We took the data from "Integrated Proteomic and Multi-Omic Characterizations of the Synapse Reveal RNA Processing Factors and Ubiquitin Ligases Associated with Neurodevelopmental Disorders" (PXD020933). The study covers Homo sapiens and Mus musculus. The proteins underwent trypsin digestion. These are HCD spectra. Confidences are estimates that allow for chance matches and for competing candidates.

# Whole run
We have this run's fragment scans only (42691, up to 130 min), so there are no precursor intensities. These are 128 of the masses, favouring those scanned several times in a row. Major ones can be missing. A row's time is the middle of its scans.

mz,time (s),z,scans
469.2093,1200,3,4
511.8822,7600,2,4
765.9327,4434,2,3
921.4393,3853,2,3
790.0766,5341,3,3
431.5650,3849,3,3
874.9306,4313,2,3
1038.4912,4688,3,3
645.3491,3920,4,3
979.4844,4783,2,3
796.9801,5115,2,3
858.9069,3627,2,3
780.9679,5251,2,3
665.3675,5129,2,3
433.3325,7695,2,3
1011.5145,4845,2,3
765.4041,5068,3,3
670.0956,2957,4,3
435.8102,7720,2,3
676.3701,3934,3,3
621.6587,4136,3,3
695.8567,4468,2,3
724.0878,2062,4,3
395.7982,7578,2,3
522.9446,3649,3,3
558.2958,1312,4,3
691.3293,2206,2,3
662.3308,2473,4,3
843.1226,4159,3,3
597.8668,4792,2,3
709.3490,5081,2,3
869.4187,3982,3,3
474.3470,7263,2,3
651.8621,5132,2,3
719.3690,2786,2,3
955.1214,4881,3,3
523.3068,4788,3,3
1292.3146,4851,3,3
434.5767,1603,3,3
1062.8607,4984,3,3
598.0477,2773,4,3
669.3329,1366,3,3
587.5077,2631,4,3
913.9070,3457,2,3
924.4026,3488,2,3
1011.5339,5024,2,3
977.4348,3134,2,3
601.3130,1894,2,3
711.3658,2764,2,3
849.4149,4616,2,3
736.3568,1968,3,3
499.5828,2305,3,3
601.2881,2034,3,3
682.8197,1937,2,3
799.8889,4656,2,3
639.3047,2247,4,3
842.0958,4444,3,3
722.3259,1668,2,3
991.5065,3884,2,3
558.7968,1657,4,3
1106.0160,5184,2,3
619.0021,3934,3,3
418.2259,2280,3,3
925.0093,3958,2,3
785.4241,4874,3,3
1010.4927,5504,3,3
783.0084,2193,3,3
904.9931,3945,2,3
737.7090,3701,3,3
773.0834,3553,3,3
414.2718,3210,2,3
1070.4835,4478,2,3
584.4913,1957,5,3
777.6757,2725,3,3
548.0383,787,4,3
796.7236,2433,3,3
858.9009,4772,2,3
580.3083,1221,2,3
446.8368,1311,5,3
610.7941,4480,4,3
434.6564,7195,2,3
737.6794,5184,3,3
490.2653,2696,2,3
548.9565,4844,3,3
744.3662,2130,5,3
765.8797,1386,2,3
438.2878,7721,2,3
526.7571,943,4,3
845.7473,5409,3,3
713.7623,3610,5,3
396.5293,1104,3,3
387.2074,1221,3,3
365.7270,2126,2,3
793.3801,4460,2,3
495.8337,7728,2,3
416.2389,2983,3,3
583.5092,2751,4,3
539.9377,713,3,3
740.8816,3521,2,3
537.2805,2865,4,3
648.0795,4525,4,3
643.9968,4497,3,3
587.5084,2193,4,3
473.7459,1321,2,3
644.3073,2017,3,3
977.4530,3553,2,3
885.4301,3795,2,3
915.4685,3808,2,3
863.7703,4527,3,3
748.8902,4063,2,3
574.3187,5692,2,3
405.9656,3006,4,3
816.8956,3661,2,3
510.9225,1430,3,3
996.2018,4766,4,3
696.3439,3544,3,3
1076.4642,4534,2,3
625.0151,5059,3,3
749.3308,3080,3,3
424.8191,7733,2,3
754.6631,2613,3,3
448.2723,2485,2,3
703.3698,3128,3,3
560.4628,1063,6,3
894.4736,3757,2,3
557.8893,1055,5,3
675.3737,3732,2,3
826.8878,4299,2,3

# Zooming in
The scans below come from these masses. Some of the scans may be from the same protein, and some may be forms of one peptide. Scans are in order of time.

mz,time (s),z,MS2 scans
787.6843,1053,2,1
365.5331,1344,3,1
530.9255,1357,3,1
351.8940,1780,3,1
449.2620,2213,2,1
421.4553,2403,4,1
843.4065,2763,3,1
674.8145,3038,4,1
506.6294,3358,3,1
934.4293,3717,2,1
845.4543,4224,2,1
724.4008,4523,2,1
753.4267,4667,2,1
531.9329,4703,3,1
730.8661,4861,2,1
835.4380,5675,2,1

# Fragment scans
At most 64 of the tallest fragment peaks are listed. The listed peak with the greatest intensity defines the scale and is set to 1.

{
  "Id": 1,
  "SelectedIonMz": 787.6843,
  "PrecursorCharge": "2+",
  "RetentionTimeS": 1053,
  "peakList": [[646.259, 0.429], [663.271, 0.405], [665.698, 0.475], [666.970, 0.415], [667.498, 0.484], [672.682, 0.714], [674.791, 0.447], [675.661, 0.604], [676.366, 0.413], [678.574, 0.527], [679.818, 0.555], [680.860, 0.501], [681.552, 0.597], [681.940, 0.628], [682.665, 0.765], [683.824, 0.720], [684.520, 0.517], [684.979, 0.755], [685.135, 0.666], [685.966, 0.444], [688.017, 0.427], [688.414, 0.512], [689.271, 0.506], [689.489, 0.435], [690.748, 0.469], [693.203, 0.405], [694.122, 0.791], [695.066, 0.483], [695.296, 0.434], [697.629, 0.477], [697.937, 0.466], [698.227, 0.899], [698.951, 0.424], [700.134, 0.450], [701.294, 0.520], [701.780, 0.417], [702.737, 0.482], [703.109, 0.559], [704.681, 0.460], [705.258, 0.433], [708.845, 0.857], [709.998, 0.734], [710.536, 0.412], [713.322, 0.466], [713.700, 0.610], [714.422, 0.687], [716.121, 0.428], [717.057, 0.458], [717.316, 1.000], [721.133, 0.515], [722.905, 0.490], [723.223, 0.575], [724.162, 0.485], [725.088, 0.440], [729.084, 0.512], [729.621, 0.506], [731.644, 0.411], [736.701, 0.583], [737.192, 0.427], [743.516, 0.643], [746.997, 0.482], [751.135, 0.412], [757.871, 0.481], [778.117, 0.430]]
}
Explained peaks: -
Ranking: unknown

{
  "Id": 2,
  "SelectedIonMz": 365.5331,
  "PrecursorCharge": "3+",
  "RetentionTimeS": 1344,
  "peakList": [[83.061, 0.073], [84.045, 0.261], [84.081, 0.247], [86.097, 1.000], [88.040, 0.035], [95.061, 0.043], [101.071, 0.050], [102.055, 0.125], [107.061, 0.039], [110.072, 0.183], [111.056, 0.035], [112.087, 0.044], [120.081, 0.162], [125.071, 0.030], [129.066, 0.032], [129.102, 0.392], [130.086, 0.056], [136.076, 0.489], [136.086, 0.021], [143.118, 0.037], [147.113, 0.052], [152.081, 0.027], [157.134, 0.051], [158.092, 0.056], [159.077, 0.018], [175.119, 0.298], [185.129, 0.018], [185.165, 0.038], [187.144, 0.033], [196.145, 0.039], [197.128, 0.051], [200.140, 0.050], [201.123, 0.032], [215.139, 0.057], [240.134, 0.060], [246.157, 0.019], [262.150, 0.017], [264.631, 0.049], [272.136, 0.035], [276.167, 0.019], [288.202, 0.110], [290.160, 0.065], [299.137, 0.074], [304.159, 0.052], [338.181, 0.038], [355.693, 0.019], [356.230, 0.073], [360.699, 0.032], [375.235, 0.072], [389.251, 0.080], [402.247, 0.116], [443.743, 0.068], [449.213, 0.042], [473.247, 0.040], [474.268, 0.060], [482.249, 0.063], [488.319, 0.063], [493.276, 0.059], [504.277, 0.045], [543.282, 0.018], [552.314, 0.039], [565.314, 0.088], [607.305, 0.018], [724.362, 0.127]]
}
Explained peaks:
Imm-E-H2O: 84.045
Imm-K-NH3: 84.081
Imm-L/I: 86.097
Imm-D: 88.040
Imm-E: 102.055
Imm-R-NH3: 112.087
Imm-Y: 136.076
y1-NH3: 158.092
y1: 175.119
a2: 215.139
y2: 288.202
y3: 389.251
y8-H2O^2: 482.249
b5: 543.282
y4: 552.314
y6: 724.362
Ranking:
* LEKGDYTIR, probability 99%
From: Tripeptidyl-peptidase 2 (TPP2, P29144)

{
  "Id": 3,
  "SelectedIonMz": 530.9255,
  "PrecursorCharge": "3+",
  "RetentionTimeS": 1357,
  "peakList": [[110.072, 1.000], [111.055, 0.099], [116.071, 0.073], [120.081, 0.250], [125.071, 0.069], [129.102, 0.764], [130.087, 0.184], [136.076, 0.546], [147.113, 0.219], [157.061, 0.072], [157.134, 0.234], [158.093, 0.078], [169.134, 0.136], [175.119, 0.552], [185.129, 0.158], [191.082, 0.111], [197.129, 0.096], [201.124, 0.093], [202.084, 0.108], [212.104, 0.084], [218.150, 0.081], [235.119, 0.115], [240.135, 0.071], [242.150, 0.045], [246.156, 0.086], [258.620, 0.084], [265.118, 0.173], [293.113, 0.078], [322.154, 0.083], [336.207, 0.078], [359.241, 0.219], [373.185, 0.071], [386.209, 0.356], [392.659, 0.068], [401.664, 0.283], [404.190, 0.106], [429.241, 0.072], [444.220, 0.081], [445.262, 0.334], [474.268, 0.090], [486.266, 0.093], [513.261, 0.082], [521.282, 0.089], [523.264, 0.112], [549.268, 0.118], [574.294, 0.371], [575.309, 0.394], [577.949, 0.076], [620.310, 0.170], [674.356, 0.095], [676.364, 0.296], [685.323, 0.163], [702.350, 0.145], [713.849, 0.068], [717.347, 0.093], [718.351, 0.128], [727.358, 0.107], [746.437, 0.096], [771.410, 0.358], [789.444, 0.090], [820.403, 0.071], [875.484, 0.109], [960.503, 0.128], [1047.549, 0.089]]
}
Explained peaks:
Imm-H: 110.072
y1-NH3: 158.093
y1: 175.119
b2: 235.119
a3: 322.154
y3: 359.241
b8-H2O^2: 392.659
b8^2: 401.664
y4: 474.268
y5: 575.309
y6: 676.364
y14-H2O^2: 718.351
y14^2: 727.358
y7: 789.444
y9: 960.503
y10: 1047.549
Ranking:
* HPDGHSGNLTTDALR, probability 99%
From: cGMP-dependent protein kinase 2 (PRKG2, Q13237)

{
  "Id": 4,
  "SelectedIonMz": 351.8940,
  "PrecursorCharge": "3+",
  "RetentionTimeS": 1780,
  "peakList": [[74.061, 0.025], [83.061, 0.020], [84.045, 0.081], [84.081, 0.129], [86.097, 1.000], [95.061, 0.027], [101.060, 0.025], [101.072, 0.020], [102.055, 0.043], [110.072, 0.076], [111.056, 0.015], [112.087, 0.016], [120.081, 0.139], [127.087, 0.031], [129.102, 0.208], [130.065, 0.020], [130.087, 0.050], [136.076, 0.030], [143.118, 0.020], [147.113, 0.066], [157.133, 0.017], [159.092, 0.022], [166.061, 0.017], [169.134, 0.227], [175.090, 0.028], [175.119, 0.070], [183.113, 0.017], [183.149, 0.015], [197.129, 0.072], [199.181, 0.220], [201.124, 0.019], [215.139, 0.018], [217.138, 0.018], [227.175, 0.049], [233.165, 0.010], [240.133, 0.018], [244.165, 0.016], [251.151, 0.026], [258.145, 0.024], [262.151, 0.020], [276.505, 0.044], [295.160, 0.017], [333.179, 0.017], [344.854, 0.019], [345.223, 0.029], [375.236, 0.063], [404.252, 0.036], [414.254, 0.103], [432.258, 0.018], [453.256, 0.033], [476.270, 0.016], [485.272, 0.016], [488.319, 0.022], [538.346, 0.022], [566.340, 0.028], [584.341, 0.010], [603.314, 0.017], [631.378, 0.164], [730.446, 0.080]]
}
Explained peaks:
y1^2: 74.061
Imm-E-H2O: 84.045
Imm-K-NH3: 84.081
Imm-L/I: 86.097
Imm-E: 102.055
y1-H2O: 129.102
y1-NH3: 130.087
y1: 147.113
internal-PV-CO: 169.134
internal-PV: 197.129
a2: 199.181
b2: 227.175
y2-H2O: 258.145
y8^3: 276.505
y3: 404.252
y8^2: 414.254
y6: 631.378
y7: 730.446
Ranking:
* ILPVGGIKEK, probability 99%
From: Lon protease homolog, mitochondrial (LONP1, P36776)

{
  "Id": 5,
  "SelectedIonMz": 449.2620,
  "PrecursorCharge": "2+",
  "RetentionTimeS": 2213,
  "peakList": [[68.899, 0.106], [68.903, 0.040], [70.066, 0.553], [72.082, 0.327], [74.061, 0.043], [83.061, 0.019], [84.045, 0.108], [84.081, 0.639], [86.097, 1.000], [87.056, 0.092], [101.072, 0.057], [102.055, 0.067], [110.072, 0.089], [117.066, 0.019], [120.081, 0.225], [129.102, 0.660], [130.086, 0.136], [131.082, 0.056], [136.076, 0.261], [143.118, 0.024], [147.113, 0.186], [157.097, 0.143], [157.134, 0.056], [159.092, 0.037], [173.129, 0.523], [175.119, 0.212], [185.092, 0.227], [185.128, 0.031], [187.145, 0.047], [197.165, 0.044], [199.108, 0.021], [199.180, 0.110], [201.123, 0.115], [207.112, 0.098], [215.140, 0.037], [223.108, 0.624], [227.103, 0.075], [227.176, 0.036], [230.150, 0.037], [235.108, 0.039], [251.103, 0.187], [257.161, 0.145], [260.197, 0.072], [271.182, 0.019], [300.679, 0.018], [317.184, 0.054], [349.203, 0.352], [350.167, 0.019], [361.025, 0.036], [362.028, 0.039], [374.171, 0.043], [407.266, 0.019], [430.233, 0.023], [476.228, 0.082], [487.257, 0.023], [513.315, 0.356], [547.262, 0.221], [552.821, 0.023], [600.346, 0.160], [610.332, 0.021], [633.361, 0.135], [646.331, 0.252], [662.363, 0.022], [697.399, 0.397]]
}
Explained peaks:
Imm-P: 70.066
Imm-Q-NH3: 84.045
Imm-L/I: 86.097
Imm-Q: 101.072
a2: 173.129
y1: 175.119
b2: 201.123
y4^2: 257.161
y5^2: 300.679
y6^2: 349.203
y4: 513.315
y5: 600.346
y6: 697.399
Ranking:
* SLPSPLQR, probability 90%
From: cGMP-dependent protein kinase 2 (PRKG2, Q13237)

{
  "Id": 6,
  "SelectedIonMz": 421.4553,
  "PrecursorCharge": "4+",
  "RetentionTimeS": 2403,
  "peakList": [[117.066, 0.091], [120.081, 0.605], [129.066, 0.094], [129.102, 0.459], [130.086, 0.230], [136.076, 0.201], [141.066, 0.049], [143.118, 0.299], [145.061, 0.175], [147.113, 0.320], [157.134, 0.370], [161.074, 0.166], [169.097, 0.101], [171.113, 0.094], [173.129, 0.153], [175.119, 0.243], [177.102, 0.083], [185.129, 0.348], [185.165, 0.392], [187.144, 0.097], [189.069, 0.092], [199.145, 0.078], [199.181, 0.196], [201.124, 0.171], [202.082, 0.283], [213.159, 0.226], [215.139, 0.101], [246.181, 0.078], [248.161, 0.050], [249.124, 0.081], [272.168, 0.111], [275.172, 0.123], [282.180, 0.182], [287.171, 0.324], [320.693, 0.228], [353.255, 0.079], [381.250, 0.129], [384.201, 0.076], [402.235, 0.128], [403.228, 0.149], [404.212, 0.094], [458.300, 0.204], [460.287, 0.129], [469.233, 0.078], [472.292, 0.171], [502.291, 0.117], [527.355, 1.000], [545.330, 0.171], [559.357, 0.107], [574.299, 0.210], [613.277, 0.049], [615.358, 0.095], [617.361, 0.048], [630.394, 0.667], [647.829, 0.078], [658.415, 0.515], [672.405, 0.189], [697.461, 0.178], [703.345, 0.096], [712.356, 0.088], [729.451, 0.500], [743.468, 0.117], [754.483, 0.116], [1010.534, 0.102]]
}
Explained peaks:
Imm-F: 120.081
b2: 129.066
y1-H2O: 129.102
y1-NH3: 130.086
y1: 147.113
y2-NH3: 201.124
y3: 275.172
y5: 502.291
y10^2: 574.299
y11^2: 647.829
y12-H2O^2: 703.345
y12^2: 712.356
y9: 1010.534
Ranking:
* AGMEFHEELHNLGAK, probability 99%
From: Inactive phospholipase C-like protein 1 (PLCL1, Q15111)

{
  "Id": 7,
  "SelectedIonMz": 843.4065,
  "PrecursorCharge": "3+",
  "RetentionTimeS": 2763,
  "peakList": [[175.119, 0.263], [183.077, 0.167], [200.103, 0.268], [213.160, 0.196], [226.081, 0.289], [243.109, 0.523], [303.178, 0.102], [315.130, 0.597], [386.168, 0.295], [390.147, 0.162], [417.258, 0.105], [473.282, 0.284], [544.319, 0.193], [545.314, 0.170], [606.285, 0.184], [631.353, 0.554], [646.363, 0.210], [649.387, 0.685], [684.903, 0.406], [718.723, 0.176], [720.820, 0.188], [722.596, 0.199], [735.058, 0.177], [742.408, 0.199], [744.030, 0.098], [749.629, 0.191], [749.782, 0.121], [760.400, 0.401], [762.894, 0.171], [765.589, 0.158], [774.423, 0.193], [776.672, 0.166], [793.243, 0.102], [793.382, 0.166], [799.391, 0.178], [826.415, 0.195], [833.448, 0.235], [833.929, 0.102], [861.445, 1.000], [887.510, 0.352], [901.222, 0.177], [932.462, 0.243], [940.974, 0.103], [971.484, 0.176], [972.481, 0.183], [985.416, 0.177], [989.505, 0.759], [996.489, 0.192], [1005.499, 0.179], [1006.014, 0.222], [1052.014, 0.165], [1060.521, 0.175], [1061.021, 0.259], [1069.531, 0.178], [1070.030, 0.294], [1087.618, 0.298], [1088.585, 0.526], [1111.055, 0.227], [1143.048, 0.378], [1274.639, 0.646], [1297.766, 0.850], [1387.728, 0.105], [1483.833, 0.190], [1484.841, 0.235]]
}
Explained peaks:
y1: 175.119
b2-NH3: 226.081
b2: 243.109
y2: 303.178
b3: 390.147
y4: 473.282
y5: 544.319
y6: 631.353
y7: 760.400
y14^2: 762.894
y8: 861.445
y17-NH3^2: 932.462
y17^2: 940.974
y9-H2O: 971.484
y9-NH3: 972.481
b8-H2O: 985.416
y9: 989.505
y18-H2O^2: 996.489
y18^2: 1005.499
y19-H2O^2: 1060.521
y19-NH3^2: 1061.021
y19^2: 1069.531
y19^2 isotope: 1070.030
y20-CH4SO^2: 1111.055
y20^2: 1143.048
y12: 1274.639
y13: 1387.728
Ranking:
* NQM[Oxidation]QEQLDHLGEVQTESAGIQR isolated at M+1, probability 90%
From: Pleckstrin homology domain-containing family A member 5 (PLEKHA5, Q9HAU0)
Looks chimeric with: AQDAPLSLLQTQGGRK, 2+, precursor 841.97. Ions: b2 200.103, b3 315.130, b4 386.168, y4 417.258, y5 545.314, y6 646.363, y7 774.423, y8 887.510, y10 1087.618, y12 1297.766, y14 1483.833

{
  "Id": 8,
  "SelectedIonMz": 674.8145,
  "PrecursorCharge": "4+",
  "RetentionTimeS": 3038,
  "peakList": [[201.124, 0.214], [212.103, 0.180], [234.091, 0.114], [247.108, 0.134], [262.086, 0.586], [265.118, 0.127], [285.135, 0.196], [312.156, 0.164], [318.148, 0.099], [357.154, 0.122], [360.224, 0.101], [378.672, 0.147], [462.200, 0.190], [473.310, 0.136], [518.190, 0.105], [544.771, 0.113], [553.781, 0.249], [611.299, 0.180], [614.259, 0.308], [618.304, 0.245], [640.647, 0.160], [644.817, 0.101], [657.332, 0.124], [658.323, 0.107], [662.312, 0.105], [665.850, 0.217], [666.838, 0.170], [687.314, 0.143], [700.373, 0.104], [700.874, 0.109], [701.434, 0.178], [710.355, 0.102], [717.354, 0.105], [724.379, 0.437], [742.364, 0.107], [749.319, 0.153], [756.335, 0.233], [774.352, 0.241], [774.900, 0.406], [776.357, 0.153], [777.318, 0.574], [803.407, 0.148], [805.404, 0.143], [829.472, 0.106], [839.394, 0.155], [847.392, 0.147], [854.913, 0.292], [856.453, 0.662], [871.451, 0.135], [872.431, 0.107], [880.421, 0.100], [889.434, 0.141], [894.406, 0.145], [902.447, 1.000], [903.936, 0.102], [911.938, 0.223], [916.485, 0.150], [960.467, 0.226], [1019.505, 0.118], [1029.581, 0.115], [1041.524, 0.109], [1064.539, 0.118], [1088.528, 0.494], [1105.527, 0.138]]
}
Explained peaks:
b2: 285.135
y9^2: 553.781
b5: 614.259
y10^2: 618.304
y16^3: 640.647
y12^2: 724.379
y13^2: 774.900
b6: 777.318
y14^2: 854.913
y15^2: 911.938
y16^2: 960.467
Ranking:
* HFEEAYPNC[Carbamidomethyl]TVLEARPC[Carbamidomethyl]YNVAR, probability 90%
From: Mechanosensitive cation channel TMEM63B (TMEM63B, Q5T3F8)

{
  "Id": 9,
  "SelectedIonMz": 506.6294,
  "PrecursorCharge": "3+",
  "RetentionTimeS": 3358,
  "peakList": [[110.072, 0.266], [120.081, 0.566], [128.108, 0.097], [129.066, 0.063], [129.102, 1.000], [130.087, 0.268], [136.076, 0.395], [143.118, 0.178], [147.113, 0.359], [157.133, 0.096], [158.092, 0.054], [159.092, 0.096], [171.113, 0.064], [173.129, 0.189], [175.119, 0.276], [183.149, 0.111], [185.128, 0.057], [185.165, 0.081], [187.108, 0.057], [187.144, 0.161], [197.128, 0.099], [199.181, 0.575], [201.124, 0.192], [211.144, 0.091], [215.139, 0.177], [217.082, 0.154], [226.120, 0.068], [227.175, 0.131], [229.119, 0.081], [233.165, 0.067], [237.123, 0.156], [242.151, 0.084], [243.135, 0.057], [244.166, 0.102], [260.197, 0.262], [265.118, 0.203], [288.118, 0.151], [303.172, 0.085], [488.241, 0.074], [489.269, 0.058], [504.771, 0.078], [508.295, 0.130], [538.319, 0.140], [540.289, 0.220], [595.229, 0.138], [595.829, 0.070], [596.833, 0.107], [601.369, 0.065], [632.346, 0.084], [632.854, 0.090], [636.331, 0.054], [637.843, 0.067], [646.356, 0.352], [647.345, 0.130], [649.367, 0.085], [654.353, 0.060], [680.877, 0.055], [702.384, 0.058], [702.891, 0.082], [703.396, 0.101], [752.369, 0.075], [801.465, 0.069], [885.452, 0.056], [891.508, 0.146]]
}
Explained peaks:
Imm-F: 120.081
y1-H2O: 129.102
y1-NH3: 130.087
y1: 147.113
a2: 199.181
b2: 227.175
y2: 260.197
internal-TDA: 288.118
y9^2: 538.319
y10^2: 595.829
y5-NH3: 632.346
y11-NH3^2: 637.843
y11^2: 646.356
y5: 649.367
y12^2: 702.891
y12^2 isotope: 703.396
y7: 891.508
Ranking:
* LITDALNKNQFLK, probability 99%
From: cGMP-dependent protein kinase 2 (PRKG2, Q13237)

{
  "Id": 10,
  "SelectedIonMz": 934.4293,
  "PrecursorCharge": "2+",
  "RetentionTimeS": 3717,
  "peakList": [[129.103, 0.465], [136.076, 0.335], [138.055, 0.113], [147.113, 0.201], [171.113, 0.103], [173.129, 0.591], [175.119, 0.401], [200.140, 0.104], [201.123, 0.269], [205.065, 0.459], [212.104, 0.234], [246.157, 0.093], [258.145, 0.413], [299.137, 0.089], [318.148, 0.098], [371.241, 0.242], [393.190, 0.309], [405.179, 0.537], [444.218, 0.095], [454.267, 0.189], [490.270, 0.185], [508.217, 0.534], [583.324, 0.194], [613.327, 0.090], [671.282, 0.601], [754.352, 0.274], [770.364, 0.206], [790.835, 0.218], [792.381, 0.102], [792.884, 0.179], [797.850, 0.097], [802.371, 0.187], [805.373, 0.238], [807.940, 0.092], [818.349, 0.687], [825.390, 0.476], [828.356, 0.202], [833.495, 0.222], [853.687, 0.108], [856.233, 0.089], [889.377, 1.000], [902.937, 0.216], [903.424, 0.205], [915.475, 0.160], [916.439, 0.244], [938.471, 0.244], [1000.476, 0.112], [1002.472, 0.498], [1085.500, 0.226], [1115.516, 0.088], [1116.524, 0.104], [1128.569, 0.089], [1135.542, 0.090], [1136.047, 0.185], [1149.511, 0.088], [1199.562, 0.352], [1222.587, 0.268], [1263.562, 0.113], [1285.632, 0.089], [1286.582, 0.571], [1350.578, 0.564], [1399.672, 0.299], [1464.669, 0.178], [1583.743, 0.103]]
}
Explained peaks:
Imm-Y: 136.076
a2: 173.129
y1: 175.119
b2: 201.123
y2: 246.157
b3: 258.145
internal-GM[Oxidation]L: 318.148
y3: 393.190
b4: 405.179
y4-CH4SO: 444.218
b5-CH4SO: 454.267
y4: 508.217
y5: 671.282
y6-CH4SO: 754.352
y6: 818.349
y9: 1149.511
y10: 1263.562
y11-CH4SO: 1286.582
y11: 1350.578
y12-CH4SO: 1399.672
Ranking:
* TVGM[Oxidation]LSNMISFYDM[Oxidation]AR, probability 95%
From: V-type proton ATPase catalytic subunit A (Atp6v1a, P50516, Mus musculus)

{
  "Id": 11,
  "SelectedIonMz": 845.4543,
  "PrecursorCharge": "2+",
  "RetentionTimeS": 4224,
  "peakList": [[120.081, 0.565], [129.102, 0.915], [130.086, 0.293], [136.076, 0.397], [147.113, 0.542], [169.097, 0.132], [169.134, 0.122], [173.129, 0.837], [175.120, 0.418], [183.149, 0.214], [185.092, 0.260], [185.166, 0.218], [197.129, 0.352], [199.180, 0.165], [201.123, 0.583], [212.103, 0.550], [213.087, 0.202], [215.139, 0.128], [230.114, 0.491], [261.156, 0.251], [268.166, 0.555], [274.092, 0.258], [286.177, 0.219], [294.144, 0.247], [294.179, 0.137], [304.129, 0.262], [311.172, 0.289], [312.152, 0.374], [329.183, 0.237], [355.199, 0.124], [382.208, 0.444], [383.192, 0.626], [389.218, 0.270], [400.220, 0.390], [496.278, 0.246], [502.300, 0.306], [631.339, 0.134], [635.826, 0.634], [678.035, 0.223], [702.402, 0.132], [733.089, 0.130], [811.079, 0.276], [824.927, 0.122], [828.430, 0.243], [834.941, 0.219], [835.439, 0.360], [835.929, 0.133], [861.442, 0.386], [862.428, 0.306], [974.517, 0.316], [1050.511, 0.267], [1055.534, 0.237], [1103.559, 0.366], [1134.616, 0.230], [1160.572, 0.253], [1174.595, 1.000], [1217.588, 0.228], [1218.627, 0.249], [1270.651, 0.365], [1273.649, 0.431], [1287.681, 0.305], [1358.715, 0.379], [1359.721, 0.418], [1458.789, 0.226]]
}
Explained peaks:
y1-H2O: 129.102
y1-NH3: 130.086
y1: 147.113
internal-TV-CO: 173.129
internal-LT-H2O: 197.129
internal-TV: 201.123
b2-H2O: 212.103
b2-NH3: 213.087
internal-LT: 215.139
b2: 230.114
y2: 261.156
b3-H2O: 311.172
b3-NH3: 312.152
b3: 329.183
b4-H2O: 382.208
b4-NH3: 383.192
y3: 389.218
b4: 400.220
b5-NH3: 496.278
y4: 502.300
y5: 631.339
y11-NH3^2: 635.826
parent-H2O^2: 834.941
parent-NH3^2: 835.439
y8: 974.517
y9: 1103.559
y10: 1174.595
y11-NH3: 1270.651
y11: 1287.681
y12: 1358.715
y12 isotope: 1359.721
Ranking:
* QTVAIAELTEELQNK isolated at M+3, probability 99%
From: cGMP-dependent protein kinase 2 (PRKG2, Q13237)

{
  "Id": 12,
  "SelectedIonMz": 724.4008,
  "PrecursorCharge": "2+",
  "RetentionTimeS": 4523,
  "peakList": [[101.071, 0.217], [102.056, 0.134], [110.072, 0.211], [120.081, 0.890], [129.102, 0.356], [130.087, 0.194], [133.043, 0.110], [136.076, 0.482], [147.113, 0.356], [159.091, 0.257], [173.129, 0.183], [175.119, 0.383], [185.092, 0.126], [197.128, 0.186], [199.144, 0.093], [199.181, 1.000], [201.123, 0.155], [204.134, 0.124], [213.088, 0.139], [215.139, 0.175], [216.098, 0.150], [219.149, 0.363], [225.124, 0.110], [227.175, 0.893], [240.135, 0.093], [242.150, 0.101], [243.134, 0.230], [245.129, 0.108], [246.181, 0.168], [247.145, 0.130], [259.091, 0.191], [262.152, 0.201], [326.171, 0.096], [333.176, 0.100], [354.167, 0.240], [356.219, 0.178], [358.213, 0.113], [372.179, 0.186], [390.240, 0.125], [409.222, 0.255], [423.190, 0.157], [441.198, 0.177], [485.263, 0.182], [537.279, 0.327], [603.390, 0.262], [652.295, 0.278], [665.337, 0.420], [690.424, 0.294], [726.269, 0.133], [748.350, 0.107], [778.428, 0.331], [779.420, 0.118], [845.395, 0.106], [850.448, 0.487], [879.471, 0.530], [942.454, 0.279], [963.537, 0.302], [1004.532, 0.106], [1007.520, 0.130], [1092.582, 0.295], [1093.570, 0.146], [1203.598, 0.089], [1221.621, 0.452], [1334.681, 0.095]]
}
Explained peaks:
Imm-E: 102.056
Imm-F: 120.081
y1-H2O: 129.102
y1-NH3: 130.087
Imm-C(cam): 133.043
y1: 147.113
internal-SP: 185.092
a2: 199.181
internal-LE-CO: 215.139
internal-LE-H2O: 225.124
b2: 227.175
internal-LE: 243.134
internal-PF: 245.129
y2: 246.181
internal-EE: 259.091
internal-LEE-H2O: 354.167
b3: 356.219
internal-PFI: 358.213
internal-LEE: 372.179
b4: 485.263
y5: 603.390
y6: 690.424
b7: 845.395
y7: 850.448
b8: 942.454
y8: 963.537
y9: 1092.582
y10-H2O: 1203.598
y10: 1221.621
y11: 1334.681
Ranking:
* ILEELC[Carbamidomethyl]SPFIVK, probability 99%
From: cGMP-dependent protein kinase 2 (PRKG2, Q13237)

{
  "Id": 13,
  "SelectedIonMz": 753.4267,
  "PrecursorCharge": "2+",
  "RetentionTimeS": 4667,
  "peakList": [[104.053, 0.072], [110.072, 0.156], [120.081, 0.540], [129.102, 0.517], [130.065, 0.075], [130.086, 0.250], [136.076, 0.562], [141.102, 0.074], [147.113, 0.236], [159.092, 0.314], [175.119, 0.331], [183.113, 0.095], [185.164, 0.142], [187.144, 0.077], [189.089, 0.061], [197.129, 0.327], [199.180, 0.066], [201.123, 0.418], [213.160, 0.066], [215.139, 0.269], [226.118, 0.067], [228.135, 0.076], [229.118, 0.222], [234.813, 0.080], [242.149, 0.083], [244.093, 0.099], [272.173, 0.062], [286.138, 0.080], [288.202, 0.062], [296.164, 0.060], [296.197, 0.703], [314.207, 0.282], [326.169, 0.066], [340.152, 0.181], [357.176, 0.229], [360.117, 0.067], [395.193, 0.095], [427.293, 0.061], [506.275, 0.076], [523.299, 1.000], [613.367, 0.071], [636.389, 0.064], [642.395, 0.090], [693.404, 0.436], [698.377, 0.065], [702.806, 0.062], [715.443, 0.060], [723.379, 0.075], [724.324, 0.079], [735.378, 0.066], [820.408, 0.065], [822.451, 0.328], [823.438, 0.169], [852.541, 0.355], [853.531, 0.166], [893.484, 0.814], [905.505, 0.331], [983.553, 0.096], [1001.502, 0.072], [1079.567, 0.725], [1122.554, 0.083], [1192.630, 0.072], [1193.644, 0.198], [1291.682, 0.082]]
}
Explained peaks:
Imm-W: 159.092
y1: 175.119
internal-TV-H2O: 183.113
internal-VL-CO: 185.164
a2: 187.144
b2-H2O: 197.129
internal-TV: 201.123
internal-VL: 213.160
b2: 215.139
y2: 272.173
b3-H2O: 296.197
b3: 314.207
b4: 427.293
y5-NH3: 506.275
y5: 523.299
b5: 613.367
y6: 636.389
y7: 693.404
y8: 822.451
y9: 893.484
b9: 983.553
y10: 1079.567
y11: 1192.630
Ranking:
* LTVLWAEGLPGPPR, probability 99%
From: Immunoglobulin superfamily DCC subclass member 3 (IGDCC3, Q8IVU1)

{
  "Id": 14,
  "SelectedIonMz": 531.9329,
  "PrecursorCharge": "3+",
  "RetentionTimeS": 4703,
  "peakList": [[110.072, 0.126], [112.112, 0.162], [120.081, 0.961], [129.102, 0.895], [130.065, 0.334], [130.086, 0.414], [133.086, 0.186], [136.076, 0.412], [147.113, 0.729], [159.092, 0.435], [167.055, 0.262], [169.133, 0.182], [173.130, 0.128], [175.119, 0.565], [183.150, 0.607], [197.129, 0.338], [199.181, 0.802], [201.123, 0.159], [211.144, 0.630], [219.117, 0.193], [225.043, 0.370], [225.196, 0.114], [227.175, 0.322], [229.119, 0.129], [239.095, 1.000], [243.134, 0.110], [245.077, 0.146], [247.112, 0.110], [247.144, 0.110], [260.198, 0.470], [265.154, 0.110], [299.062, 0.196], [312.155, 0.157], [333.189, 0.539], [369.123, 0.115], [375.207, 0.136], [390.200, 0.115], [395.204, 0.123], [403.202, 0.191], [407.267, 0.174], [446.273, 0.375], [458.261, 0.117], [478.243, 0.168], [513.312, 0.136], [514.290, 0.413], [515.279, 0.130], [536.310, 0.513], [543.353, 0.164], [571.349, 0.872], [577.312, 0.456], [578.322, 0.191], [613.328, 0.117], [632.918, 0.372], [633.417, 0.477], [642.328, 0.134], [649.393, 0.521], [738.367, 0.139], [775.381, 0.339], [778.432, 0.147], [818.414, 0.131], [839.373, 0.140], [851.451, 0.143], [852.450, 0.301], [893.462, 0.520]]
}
Explained peaks:
y1: 175.119
a2: 219.117
b2: 247.112
y3: 333.189
a4: 375.207
b4: 403.202
y4: 446.273
y5: 577.312
b7: 642.328
y7-CH4SO: 775.381
y7: 839.373
Ranking:
* M[Oxidation]VGVPAALDM[Oxidation]MLTGR, probability 90%
From: Trifunctional enzyme subunit alpha, mitochondrial (HADHA, P40939)
Looks chimeric with: KIESLMDEIEFLK, 3+, precursor 532.29. Ions: y1 147.113, y2 260.198, y3 407.267, b4 458.261, y4 536.310, b5 571.349, y5 649.393, y6 778.432, y7 893.462

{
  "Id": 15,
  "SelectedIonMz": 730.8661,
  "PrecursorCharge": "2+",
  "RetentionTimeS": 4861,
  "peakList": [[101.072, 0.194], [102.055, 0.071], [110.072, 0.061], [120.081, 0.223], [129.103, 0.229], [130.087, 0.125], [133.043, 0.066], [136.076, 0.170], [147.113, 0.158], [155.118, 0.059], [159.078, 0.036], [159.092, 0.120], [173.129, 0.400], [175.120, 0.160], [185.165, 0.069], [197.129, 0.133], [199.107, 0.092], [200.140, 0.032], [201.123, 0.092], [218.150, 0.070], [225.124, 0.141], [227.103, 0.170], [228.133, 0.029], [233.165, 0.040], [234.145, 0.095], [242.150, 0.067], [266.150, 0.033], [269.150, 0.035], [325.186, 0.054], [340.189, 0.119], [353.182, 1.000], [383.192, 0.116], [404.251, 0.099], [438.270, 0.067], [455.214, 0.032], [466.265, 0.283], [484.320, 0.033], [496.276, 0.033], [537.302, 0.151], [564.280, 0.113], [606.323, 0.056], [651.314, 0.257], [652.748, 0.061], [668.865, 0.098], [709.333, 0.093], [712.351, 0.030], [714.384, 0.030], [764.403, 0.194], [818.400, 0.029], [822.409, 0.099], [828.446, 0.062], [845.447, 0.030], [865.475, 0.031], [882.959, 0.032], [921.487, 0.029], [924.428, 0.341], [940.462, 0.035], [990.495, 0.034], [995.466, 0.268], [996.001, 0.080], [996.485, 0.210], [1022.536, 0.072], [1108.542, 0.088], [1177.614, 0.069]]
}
Explained peaks:
Imm-Q: 101.072
y1-H2O: 129.103
y1-NH3: 130.087
Imm-C(cam): 133.043
y1: 147.113
internal-LS-CO: 173.129
a2: 197.129
internal-LS: 201.123
b2: 225.124
y2: 234.145
internal-IQ: 242.150
a3: 325.186
b3: 353.182
y4: 404.251
a4: 438.270
b4: 466.265
b5: 537.302
y5: 564.280
y6: 651.314
y7: 764.403
y8: 924.428
y9: 995.466
y10: 1108.542
Ranking:
* [Gln->pyro-Glu]-QIQLAC[Carbamidomethyl]LSC[Carbamidomethyl]GLSK, probability 99%
From: Inactive phospholipase C-like protein 1 (PLCL1, Q15111)

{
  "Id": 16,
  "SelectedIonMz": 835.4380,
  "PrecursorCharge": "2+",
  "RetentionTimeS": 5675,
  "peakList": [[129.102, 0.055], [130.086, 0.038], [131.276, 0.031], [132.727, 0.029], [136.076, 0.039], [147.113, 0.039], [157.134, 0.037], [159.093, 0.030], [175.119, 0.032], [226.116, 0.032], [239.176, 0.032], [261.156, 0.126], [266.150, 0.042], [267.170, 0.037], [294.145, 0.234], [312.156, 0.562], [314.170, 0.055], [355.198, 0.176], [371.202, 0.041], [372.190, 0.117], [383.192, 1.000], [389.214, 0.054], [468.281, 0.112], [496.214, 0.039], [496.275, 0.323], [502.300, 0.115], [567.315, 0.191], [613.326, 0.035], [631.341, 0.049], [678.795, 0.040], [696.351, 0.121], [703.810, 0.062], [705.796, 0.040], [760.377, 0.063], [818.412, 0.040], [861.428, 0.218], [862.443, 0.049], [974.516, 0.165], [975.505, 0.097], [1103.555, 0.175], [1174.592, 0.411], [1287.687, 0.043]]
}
Explained peaks:
y1-H2O: 129.102
y1-NH3: 130.086
y1: 147.113
y2: 261.156
b3-H2O: 294.145
b3: 312.156
internal-IAE: 314.170
a4: 355.198
y3-H2O: 371.202
y3-NH3: 372.190
b4: 383.192
y3: 389.214
a5: 468.281
b5: 496.275
y4: 502.300
b6: 567.315
y5-H2O: 613.326
y5: 631.341
b7: 696.351
y6: 760.377
y7: 861.428
y8: 974.516
y9: 1103.555
y10: 1174.592
y11: 1287.687
Ranking:
* [Gln->pyro-Glu]-QTVAIAELTEELQNK, probability 99%
From: cGMP-dependent protein kinase 2 (PRKG2, Q13237)

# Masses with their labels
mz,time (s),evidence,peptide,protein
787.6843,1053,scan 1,unknown,-
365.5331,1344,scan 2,LEKGDYTIR,TPP2
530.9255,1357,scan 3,HPDGHSGNLTTDALR,PRKG2
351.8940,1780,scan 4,ILPVGGIKEK,LONP1
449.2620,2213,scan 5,SLPSPLQR,PRKG2
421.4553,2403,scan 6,AGMEFHEELHNLGAK,PLCL1
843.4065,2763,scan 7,NQM[Oxidation]QEQLDHLGEVQTESAGIQR isolated at M+1,PLEKHA5
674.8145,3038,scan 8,HFEEAYPNC[Carbamidomethyl]TVLEARPC[Carbamidomethyl]YNVAR,TMEM63B
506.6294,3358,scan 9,LITDALNKNQFLK,PRKG2
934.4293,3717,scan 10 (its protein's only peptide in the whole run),TVGM[Oxidation]LSNMISFYDM[Oxidation]AR,Atp6v1a (rests on one peptide)
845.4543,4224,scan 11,QTVAIAELTEELQNK isolated at M+3,PRKG2
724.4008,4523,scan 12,ILEELC[Carbamidomethyl]SPFIVK,PRKG2
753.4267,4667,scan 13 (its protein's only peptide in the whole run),LTVLWAEGLPGPPR,IGDCC3 (rests on one peptide)
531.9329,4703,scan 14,M[Oxidation]VGVPAALDM[Oxidation]MLTGR,HADHA
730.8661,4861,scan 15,[Gln->pyro-Glu]-QIQLAC[Carbamidomethyl]LSC[Carbamidomethyl]GLSK,PLCL1
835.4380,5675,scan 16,[Gln->pyro-Glu]-QTVAIAELTEELQNK,PRKG2

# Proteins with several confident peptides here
- Scans 3, 5, 9, 11, 12 and 16: 5 peptides of cGMP-dependent protein kinase 2 (PRKG2, Q13237). These scans cover residues 13-27, 61-75, 158-170, 504-515 and 723-730 of its 762 residues.
- Scans 6 and 15: 2 peptides of Inactive phospholipase C-like protein 1 (PLCL1, Q15111). These scans cover residues 998-1012 and 1054-1066 of its 1095 residues.